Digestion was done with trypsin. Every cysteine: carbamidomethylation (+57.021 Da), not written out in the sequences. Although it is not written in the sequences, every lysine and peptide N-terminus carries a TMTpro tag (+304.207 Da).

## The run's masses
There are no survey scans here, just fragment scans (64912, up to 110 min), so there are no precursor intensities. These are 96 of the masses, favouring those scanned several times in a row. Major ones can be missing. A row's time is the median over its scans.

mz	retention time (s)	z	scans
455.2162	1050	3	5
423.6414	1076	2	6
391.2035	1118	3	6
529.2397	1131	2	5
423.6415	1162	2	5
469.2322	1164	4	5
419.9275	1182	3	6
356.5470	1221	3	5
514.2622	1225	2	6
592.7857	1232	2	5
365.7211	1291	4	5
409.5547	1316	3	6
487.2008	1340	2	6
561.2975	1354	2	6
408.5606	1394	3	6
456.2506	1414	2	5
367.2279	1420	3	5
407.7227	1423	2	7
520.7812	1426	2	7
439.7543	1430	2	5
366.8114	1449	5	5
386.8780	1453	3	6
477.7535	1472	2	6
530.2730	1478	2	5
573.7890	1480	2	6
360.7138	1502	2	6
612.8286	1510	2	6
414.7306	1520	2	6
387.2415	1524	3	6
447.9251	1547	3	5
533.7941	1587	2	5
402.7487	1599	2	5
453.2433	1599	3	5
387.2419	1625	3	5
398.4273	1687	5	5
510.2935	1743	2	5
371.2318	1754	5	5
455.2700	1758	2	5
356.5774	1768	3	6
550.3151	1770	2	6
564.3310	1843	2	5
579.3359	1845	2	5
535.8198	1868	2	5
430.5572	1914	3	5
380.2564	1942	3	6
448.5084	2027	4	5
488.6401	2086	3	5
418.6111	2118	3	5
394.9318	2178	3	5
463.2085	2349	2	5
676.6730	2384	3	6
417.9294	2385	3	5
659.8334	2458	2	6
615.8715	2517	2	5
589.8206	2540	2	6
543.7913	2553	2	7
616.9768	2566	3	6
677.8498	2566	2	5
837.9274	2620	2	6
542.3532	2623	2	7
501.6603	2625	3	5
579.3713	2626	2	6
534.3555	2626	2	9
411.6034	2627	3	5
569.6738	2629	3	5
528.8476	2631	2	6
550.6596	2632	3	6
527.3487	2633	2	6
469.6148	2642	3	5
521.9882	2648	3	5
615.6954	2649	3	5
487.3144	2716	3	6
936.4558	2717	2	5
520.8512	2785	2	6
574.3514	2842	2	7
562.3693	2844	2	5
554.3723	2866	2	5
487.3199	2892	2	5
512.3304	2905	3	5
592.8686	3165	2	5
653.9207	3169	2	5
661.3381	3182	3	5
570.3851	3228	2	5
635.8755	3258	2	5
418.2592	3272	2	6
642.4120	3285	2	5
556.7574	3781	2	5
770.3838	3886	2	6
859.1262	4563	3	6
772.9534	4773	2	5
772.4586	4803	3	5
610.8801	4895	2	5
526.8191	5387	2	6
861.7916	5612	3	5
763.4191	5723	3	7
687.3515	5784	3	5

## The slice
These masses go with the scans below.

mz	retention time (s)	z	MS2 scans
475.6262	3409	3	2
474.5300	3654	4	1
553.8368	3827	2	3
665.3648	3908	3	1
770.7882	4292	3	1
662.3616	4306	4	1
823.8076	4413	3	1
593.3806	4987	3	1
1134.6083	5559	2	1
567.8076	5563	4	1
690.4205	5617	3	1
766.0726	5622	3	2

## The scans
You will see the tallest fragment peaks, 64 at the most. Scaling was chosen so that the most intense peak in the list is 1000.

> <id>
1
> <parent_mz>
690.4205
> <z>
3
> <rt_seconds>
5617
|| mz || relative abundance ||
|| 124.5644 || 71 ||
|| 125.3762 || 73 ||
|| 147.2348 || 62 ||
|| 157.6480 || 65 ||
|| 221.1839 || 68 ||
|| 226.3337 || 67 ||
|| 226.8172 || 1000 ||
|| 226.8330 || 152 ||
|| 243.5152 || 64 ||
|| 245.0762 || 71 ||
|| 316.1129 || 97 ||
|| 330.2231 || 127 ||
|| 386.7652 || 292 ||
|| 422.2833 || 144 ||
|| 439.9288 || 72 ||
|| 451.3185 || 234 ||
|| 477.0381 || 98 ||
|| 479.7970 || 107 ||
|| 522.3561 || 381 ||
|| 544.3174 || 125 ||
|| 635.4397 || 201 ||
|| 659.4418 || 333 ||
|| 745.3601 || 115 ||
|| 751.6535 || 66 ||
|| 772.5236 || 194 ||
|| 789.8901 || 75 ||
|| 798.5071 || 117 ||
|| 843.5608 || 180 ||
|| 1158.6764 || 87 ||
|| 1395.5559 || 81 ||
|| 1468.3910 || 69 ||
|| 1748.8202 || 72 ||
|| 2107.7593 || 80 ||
What each peak is:
m/z 451.3185: y(1)+
m/z 522.3561: y(2)+
m/z 635.4397: y(3)+
m/z 798.5071: y(4)+
m/z 659.4418: b(3)+
m/z 772.5236: b(4)+
m/z 843.5608: b(5)+
m/z 1158.6764: b(8)+
m/z 316.1129: ADE internal
Ranking: {"LIQIADEALYIAK": "firm, 99%"}

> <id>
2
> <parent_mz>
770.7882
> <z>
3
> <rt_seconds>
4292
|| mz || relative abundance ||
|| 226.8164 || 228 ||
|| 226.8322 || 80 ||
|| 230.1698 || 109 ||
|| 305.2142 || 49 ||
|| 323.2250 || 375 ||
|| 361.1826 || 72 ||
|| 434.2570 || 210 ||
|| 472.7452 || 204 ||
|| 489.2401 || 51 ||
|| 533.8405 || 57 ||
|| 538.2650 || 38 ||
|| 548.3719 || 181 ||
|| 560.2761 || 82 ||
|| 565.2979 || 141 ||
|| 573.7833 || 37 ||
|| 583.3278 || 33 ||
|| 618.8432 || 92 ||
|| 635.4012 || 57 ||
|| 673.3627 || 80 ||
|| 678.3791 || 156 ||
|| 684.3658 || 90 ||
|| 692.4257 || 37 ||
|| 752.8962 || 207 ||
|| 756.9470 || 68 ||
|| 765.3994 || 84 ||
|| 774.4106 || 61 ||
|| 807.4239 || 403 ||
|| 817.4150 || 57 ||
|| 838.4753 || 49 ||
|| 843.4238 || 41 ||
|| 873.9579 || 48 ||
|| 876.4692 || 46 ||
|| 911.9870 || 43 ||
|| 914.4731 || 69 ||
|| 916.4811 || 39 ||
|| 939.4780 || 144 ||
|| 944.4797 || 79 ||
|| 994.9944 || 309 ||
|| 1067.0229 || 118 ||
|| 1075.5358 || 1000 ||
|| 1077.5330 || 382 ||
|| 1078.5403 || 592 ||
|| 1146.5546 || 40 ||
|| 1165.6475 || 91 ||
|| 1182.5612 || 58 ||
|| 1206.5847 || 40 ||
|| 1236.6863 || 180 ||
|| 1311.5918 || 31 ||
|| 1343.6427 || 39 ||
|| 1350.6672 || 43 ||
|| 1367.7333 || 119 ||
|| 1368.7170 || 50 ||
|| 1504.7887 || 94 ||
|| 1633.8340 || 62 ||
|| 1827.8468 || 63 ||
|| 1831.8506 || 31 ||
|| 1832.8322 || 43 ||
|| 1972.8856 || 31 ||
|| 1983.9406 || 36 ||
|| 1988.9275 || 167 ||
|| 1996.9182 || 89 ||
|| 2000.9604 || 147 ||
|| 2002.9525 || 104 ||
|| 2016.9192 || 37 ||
What each peak is:
m/z 548.3719: y(2)+
m/z 635.4012: y(3)+
m/z 533.8405: b(4)++
m/z 692.4257: b(7)++
m/z 756.9470: b(8)++
m/z 838.4753: b(9)++
m/z 305.2142: whole tag
Ranking: {"LKSELGFEYSPK": "good, 90%"}

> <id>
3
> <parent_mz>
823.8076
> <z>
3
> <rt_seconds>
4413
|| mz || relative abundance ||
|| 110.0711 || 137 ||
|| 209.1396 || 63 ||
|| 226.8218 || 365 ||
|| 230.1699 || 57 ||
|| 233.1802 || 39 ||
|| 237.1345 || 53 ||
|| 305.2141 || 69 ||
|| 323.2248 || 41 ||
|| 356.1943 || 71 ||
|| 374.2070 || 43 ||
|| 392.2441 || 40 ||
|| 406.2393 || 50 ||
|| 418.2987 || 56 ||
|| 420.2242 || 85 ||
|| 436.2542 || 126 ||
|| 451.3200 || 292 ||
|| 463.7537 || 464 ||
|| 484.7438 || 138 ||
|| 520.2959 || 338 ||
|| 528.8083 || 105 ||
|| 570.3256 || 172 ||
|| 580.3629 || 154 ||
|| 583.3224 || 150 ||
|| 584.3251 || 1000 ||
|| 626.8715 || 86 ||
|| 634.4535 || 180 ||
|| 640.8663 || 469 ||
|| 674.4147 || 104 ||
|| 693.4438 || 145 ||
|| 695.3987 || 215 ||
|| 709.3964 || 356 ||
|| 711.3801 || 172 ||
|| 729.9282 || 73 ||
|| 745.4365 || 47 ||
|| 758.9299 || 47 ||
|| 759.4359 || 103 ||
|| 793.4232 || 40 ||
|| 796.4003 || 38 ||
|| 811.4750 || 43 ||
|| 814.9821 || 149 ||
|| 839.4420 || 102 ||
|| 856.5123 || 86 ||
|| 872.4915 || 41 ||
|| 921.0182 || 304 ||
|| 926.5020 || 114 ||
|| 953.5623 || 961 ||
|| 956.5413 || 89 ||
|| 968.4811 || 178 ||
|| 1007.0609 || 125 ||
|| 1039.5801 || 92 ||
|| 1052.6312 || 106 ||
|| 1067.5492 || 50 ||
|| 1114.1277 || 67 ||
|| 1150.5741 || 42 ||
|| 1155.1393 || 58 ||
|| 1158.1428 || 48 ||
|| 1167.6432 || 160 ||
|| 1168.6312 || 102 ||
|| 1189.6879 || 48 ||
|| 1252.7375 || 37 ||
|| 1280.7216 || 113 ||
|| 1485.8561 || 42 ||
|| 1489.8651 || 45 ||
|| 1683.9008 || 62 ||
What each peak is:
m/z 451.3200: y(1)+
m/z 580.3629: y(2)+
m/z 693.4438: y(3)+
m/z 856.5123: y(4)+
m/z 953.5623: y(5)+
m/z 1052.6312: y(6)+
m/z 1189.6879: y(7)+
m/z 418.2987: b(1)+
m/z 674.4147: b(4)+
m/z 811.4750: b(5)+
m/z 406.2393: b(5)++
m/z 926.5020: b(6)+
m/z 463.7537: b(6)++
m/z 1039.5801: b(7)+
m/z 520.2959: b(7)++
m/z 1167.6432: b(8)+
m/z 584.3251: b(8)++
m/z 1280.7216: b(9)+
m/z 640.8663: b(9)++
m/z 709.3964: b(10)++
m/z 758.9299: b(11)++
m/z 1252.7375: a(9)+
m/z 209.1396: HV-CO internal
m/z 237.1345: HV internal
m/z 374.2070: PYL internal
m/z 110.0711: immonium H
m/z 305.2141: whole tag
Ranking: {"IGQAHDIQIHVPYLEK": "firm, 99%"}

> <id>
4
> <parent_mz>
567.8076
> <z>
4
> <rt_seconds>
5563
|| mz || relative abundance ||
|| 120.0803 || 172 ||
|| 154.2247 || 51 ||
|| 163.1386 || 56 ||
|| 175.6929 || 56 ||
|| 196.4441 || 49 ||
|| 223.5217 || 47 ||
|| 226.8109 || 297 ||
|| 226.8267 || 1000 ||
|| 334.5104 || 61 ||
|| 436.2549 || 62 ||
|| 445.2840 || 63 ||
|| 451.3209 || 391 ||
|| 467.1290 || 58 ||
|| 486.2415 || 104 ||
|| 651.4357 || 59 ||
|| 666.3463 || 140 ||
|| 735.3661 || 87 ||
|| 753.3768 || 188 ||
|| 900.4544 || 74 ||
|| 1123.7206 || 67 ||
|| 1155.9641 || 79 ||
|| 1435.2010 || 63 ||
What each peak is:
m/z 451.3209: y(1)+
m/z 651.4357: y(3)+
m/z 436.2549: b(1)+
m/z 666.3463: b(3)+
m/z 753.3768: b(4)+
m/z 900.4544: b(5)+
m/z 735.3661: b(4)-H2O+
m/z 120.0803: immonium F
Ranking: {"MTESFAQLFEESLK": "good, 90%"}

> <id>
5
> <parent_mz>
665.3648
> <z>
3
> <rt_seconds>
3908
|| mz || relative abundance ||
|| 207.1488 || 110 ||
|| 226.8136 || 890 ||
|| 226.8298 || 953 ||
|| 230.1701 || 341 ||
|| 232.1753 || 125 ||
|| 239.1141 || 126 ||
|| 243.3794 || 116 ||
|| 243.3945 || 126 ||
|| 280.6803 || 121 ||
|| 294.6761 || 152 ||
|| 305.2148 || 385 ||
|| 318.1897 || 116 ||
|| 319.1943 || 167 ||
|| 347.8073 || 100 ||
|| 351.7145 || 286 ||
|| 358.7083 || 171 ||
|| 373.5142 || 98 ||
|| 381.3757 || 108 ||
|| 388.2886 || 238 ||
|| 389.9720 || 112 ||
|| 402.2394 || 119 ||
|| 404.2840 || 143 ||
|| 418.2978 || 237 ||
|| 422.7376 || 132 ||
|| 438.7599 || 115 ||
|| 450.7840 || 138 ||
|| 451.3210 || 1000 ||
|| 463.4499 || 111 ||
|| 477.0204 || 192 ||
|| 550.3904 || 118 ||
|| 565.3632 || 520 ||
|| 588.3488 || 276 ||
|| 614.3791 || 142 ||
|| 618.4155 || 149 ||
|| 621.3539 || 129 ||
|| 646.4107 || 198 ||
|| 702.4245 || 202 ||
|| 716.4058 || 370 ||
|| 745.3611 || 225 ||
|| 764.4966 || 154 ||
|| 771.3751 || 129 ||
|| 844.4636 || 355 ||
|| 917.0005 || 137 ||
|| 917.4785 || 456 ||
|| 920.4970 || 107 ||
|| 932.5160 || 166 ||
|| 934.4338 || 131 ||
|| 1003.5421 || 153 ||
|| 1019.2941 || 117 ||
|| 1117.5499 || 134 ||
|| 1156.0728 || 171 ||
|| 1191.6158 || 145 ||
What each peak is:
m/z 451.3210: y(1)+
m/z 565.3632: y(2)+
m/z 702.4245: y(3)+
m/z 351.7145: y(3)++
m/z 402.2394: y(4)++
m/z 932.5160: y(5)+
m/z 1003.5421: y(6)+
m/z 588.3488: b(2)+
m/z 716.4058: b(3)+
m/z 844.4636: b(4)+
m/z 1191.6158: b(7)+
m/z 305.2148: whole tag
Ranking: {"PWQQFAETHNK": "firm, 99%"}

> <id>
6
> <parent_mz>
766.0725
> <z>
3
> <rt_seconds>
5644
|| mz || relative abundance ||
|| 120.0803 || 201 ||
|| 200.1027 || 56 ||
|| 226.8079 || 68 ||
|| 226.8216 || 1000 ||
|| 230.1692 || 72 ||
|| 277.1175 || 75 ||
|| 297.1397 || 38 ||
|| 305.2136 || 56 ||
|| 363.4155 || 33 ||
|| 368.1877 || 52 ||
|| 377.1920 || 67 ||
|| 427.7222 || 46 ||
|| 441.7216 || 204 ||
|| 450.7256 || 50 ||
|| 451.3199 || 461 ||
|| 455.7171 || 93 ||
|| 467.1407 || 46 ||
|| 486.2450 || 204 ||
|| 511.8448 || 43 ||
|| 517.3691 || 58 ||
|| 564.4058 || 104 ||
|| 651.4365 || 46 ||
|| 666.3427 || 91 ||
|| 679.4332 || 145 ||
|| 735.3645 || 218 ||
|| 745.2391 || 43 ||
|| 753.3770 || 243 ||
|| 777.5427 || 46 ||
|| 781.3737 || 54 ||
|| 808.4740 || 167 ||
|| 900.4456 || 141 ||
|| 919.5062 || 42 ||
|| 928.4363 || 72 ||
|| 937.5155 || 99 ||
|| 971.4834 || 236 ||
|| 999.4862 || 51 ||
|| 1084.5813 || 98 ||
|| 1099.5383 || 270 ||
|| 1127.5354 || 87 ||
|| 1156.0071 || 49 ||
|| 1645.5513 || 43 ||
Relative to scan 4, this peptide measures about 27.99 Da heavier. Recurring here: that scan's b(3)+, b(4)+, b(5)+ and y(1)+. Shifted by that mass: scan 4's y(3)+ to 679.4332.
What each peak is:
m/z 451.3199: y(1)+
m/z 564.4058: y(2)+
m/z 679.4332: y(3)+
m/z 808.4740: y(4)+
m/z 937.5155: y(5)+
m/z 1084.5813: y(6)+
m/z 666.3427: b(3)+
m/z 753.3770: b(4)+
m/z 900.4456: b(5)+
m/z 971.4834: b(6)+
m/z 1099.5383: b(7)+
m/z 919.5062: y(5)-H2O+
m/z 735.3645: b(4)-H2O+
m/z 200.1027: AQ internal
m/z 277.1175: FE internal
m/z 120.0803: immonium F
m/z 305.2136: whole tag
Ranking: {"MTESFAQLFEES(fo)LK": "good, 90%"}

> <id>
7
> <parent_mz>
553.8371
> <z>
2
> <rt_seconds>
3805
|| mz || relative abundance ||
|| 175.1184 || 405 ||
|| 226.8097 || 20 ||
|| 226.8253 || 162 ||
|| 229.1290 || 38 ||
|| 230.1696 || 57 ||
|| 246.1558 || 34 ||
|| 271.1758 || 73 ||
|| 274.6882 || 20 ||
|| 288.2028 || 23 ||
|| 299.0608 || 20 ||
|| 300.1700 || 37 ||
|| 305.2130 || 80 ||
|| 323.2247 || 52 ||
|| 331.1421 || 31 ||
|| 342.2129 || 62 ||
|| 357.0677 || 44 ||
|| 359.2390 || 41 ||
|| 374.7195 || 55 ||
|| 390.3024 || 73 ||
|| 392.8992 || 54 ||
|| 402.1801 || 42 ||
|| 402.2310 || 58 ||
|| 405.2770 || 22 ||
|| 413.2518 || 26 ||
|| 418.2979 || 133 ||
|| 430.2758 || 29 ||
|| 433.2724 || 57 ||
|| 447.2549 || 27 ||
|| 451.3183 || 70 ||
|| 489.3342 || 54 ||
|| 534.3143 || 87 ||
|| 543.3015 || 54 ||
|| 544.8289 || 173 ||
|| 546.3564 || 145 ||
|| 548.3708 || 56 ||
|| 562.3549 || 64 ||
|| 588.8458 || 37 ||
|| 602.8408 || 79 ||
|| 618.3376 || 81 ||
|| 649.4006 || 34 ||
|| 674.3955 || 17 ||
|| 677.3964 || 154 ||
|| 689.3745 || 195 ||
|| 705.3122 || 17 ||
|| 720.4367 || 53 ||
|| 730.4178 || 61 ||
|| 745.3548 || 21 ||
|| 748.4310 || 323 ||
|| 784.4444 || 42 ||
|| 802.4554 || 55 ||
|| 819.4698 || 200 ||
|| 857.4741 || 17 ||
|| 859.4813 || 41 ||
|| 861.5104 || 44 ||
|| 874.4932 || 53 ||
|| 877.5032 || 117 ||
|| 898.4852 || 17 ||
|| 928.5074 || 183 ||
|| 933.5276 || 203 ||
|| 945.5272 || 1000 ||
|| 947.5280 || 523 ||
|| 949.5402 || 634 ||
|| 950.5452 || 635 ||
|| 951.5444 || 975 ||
What each peak is:
m/z 175.1184: y(1)+
m/z 288.2028: y(2)+
m/z 359.2390: y(3)+
m/z 430.2758: y(4)+
m/z 618.3376: y(6)+
m/z 689.3745: y(7)+
m/z 418.2979: b(1)+
m/z 489.3342: b(2)+
m/z 546.3564: b(3)+
m/z 677.3964: b(4)+
m/z 748.4310: b(5)+
m/z 819.4698: b(6)+
m/z 271.1758: y(2)-NH3+
m/z 342.2129: y(3)-NH3+
m/z 413.2518: y(4)-NH3+
m/z 730.4178: b(5)-H2O+
m/z 390.3024: a(1)+
m/z 649.4006: a(4)+
m/z 720.4367: a(5)+
m/z 544.8289: prec-H2O++
m/z 331.1421: AGMA internal
m/z 305.2130: whole tag
Ranking: {"IAGMAALR": "firm, 99%"}

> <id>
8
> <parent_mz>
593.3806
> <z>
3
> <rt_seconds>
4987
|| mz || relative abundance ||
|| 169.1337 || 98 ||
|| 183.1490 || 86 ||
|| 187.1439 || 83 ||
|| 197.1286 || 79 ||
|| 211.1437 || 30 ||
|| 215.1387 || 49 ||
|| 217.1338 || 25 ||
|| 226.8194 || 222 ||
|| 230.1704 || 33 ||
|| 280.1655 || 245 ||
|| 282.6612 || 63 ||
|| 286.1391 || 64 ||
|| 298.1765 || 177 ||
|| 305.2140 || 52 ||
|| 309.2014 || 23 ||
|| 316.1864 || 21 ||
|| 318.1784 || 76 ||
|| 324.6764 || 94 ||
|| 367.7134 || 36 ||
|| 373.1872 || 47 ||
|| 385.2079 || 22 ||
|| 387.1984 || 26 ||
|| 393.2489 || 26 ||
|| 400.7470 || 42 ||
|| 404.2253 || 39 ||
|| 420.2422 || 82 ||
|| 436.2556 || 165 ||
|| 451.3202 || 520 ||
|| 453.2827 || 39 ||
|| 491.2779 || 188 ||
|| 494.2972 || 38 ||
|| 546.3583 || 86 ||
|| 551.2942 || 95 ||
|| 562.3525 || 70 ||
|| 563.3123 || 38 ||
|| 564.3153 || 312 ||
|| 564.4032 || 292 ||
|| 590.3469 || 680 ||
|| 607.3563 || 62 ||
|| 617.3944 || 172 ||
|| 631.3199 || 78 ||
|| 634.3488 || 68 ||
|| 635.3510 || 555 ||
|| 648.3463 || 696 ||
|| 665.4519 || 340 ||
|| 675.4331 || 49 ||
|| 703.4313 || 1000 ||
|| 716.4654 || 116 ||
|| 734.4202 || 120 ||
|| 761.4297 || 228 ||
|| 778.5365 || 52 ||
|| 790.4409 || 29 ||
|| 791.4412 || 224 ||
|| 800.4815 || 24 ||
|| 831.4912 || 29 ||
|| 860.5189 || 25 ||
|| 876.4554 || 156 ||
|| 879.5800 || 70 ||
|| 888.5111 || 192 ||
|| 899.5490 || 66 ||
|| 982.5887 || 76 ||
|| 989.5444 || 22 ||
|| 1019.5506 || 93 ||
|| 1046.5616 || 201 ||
What each peak is:
m/z 451.3202: y(1)+
m/z 564.4032: y(2)+
m/z 665.4519: y(3)+
m/z 778.5365: y(4)+
m/z 879.5800: y(5)+
m/z 420.2422: b(1)+
m/z 491.2779: b(2)+
m/z 590.3469: b(3)+
m/z 703.4313: b(4)+
m/z 800.4815: b(5)+
m/z 899.5490: b(6)+
m/z 982.5887: b(7)-H2O+
m/z 562.3525: a(3)+
m/z 675.4331: a(4)+
m/z 280.1655: PVT-H2O internal
m/z 298.1765: PVT internal
m/z 316.1864: TIT internal
m/z 305.2140: whole tag
Ranking: {"DAVIPVTITIK": "firm, 99%"}
Likely interfering peptide: MQAVGLDLPFQTR, charge 3, m/z 594.00; its peaks: y(3)+ 404.2253, y(4)+ 551.2942, b(2)+ 564.3153, b(3)+ 635.3510, y(5)+ 648.3463, b(4)+ 734.4202, y(6)+ 761.4297, b(5)+ 791.4412, y(7)+ 876.4554, y(8)+ 989.5444, b(7)+ 1019.5506, y(9)+ 1046.5616

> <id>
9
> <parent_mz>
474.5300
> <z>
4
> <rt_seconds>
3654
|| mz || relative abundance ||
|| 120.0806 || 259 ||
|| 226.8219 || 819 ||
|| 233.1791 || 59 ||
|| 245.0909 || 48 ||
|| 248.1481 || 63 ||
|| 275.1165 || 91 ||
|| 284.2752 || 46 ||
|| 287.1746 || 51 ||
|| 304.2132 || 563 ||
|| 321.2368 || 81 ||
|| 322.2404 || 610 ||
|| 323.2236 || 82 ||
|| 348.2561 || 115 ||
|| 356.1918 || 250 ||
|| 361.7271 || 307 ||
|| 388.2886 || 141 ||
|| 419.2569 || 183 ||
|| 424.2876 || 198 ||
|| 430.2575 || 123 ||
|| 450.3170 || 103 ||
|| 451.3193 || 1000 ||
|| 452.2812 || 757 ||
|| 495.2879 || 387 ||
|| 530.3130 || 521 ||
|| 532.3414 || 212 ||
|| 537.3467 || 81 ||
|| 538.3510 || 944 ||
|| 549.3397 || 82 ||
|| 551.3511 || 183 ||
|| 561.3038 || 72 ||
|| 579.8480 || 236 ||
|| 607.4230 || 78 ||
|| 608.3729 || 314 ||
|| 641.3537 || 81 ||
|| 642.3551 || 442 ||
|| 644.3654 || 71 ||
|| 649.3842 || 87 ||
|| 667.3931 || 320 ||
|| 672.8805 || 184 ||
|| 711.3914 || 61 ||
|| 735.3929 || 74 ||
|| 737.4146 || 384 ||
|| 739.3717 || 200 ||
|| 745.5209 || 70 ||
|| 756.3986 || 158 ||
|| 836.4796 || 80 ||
What each peak is:
m/z 607.4230: y(2)+
m/z 304.2132: y(2)++
m/z 361.7271: y(3)++
m/z 430.2575: y(4)++
m/z 287.1746: y(4)+++
m/z 530.3130: y(6)++
m/z 579.8480: y(7)++
m/z 644.3654: y(8)++
m/z 672.8805: y(9)++
m/z 452.2812: b(1)+
m/z 551.3511: b(2)+
m/z 608.3729: b(3)+
m/z 737.4146: b(4)+
m/z 836.4796: b(5)+
m/z 424.2876: a(1)+
m/z 120.0806: immonium F
Ranking: {"FVGEVLSHN(deam)KR": "firm, 99%"}

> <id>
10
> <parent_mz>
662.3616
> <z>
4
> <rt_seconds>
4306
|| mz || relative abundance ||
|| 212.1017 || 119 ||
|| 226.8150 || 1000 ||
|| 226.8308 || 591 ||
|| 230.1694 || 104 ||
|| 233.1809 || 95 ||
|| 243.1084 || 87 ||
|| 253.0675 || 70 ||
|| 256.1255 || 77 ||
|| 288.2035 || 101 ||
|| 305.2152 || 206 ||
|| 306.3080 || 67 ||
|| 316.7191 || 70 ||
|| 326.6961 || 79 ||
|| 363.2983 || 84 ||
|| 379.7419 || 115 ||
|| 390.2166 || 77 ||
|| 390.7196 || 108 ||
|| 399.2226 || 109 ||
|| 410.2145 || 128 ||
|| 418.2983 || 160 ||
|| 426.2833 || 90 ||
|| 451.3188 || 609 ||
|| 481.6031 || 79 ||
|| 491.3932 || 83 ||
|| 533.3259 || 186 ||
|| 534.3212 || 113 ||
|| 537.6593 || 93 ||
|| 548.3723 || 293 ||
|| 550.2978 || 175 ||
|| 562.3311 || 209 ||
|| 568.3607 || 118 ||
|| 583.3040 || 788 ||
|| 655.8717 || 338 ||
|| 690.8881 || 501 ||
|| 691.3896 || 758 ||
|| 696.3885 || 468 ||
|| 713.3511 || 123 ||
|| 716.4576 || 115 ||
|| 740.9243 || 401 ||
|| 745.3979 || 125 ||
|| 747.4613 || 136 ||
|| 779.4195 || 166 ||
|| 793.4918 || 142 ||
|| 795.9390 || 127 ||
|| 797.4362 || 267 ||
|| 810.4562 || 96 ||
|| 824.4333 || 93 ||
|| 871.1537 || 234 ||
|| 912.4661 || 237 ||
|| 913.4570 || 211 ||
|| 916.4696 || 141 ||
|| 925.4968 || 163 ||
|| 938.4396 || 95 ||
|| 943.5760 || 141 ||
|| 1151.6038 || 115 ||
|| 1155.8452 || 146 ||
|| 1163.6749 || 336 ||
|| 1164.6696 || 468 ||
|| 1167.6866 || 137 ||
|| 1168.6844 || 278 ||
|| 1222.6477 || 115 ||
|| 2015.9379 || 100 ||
What each peak is:
m/z 451.3188: y(1)+
m/z 562.3311: y(7)++
m/z 690.8881: y(9)++
m/z 583.3040: b(2)+
m/z 696.3885: b(3)+
m/z 797.4362: b(4)+
m/z 925.4968: b(5)+
m/z 795.9390: y(11)-NH3++
m/z 779.4195: b(4)-H2O+
m/z 305.2152: whole tag
m/z 691.3896: y(9)++ isotope
Ranking: {"YDITQNQVAWSQFRPGK": "good, 90%"}

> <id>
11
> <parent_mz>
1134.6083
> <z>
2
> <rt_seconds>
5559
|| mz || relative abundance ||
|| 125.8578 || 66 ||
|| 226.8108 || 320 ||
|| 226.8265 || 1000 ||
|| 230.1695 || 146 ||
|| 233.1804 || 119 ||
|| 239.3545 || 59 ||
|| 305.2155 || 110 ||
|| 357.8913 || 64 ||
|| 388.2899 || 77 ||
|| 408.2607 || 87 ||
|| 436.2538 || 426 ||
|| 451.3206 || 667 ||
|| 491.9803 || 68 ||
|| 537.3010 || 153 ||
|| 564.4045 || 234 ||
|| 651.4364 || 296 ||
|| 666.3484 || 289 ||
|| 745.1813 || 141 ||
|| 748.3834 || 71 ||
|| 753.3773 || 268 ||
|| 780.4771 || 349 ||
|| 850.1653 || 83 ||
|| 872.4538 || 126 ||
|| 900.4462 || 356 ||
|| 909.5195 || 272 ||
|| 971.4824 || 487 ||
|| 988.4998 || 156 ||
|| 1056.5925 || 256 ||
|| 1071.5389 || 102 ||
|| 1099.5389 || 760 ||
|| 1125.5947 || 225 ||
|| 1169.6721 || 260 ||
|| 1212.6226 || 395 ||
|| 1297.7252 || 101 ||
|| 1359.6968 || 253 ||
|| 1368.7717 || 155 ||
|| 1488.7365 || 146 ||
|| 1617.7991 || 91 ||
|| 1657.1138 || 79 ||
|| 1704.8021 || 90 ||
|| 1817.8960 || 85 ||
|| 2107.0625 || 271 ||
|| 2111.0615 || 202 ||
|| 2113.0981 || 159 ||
The same neutral mass as scan 4, in a different charge state and at about the same time. Shared peaks include scan 4's b(1)+, b(3)+, b(4)+, b(5)+, y(1)+ and y(3)+.
What each peak is:
m/z 451.3206: y(1)+
m/z 564.4045: y(2)+
m/z 651.4364: y(3)+
m/z 780.4771: y(4)+
m/z 909.5195: y(5)+
m/z 1056.5925: y(6)+
m/z 1169.6721: y(7)+
m/z 1297.7252: y(8)+
m/z 1368.7717: y(9)+
m/z 436.2538: b(1)+
m/z 537.3010: b(2)+
m/z 666.3484: b(3)+
m/z 753.3773: b(4)+
m/z 900.4462: b(5)+
m/z 971.4824: b(6)+
m/z 1099.5389: b(7)+
m/z 1212.6226: b(8)+
m/z 1359.6968: b(9)+
m/z 1488.7365: b(10)+
m/z 1617.7991: b(11)+
m/z 1704.8021: b(12)+
m/z 1817.8960: b(13)+
m/z 408.2607: a(1)+
m/z 872.4538: a(5)+
m/z 1125.5947: prec-H2O++
m/z 305.2155: whole tag
Ranking: {"MTESFAQLFEESLK": "firm, 99%"}

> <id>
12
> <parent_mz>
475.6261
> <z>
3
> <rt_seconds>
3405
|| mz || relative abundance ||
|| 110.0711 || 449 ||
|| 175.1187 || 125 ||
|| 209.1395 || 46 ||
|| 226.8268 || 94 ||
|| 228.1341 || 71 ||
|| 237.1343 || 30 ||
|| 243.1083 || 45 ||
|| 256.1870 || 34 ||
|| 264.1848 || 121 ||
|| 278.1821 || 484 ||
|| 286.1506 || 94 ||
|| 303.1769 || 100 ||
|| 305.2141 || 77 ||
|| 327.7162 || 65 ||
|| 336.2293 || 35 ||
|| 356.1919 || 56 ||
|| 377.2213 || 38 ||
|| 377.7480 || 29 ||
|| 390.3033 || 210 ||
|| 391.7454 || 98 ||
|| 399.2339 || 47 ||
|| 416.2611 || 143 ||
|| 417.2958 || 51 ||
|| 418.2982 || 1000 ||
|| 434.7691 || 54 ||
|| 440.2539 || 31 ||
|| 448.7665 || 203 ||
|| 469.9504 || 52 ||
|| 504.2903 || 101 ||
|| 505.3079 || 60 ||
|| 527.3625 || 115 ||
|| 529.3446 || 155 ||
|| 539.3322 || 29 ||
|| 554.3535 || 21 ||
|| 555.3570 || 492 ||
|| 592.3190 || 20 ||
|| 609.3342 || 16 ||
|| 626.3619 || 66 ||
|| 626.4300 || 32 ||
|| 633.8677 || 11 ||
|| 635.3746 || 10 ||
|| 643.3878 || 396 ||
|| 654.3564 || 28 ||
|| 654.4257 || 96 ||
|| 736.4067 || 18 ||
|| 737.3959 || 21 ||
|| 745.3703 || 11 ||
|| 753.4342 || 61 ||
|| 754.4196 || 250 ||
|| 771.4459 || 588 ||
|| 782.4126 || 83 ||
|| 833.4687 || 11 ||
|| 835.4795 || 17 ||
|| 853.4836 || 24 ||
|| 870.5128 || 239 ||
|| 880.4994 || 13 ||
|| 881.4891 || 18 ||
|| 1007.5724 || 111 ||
What each peak is:
m/z 175.1187: y(1)+
m/z 303.1769: y(2)+
m/z 416.2611: y(3)+
m/z 529.3446: y(4)+
m/z 643.3878: y(5)+
m/z 771.4459: y(6)+
m/z 870.5128: y(7)+
m/z 1007.5724: y(8)+
m/z 504.2903: y(8)++
m/z 418.2982: b(1)+
m/z 555.3570: b(2)+
m/z 278.1821: b(2)++
m/z 654.4257: b(3)+
m/z 327.7162: b(3)++
m/z 391.7454: b(4)++
m/z 448.7665: b(5)++
m/z 505.3079: b(6)++
m/z 286.1506: y(2)-NH3+
m/z 399.2339: y(3)-NH3+
m/z 626.3619: y(5)-NH3+
m/z 754.4196: y(6)-NH3+
m/z 853.4836: y(7)-NH3+
m/z 440.2539: b(5)-NH3++
m/z 390.3033: a(1)+
m/z 527.3625: a(2)+
m/z 626.4300: a(3)+
m/z 469.9504: prec-NH3+++
m/z 209.1395: HV-CO internal
m/z 228.1341: VQ internal
m/z 237.1343: HV internal
m/z 243.1083: QN internal
m/z 356.1919: QNL internal
m/z 110.0711: immonium H
m/z 305.2141: whole tag
Ranking: {"IHVQNLIQR": "firm, 99%"}

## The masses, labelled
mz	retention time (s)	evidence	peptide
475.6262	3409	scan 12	IHVQNLIQR
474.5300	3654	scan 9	FVGEVLSHN(deam)KR
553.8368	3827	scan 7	IAGMAALR
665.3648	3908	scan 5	PWQQFAETHNK
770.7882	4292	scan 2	LKSELGFEYSPK
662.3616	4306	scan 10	YDITQNQVAWSQFRPGK
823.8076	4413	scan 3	IGQAHDIQIHVPYLEK
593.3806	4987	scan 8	DAVIPVTITIK
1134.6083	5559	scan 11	MTESFAQLFEESLK
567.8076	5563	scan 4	MTESFAQLFEESLK
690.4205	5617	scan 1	LIQIADEALYIAK
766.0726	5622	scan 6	MTESFAQLFEES(fo)LK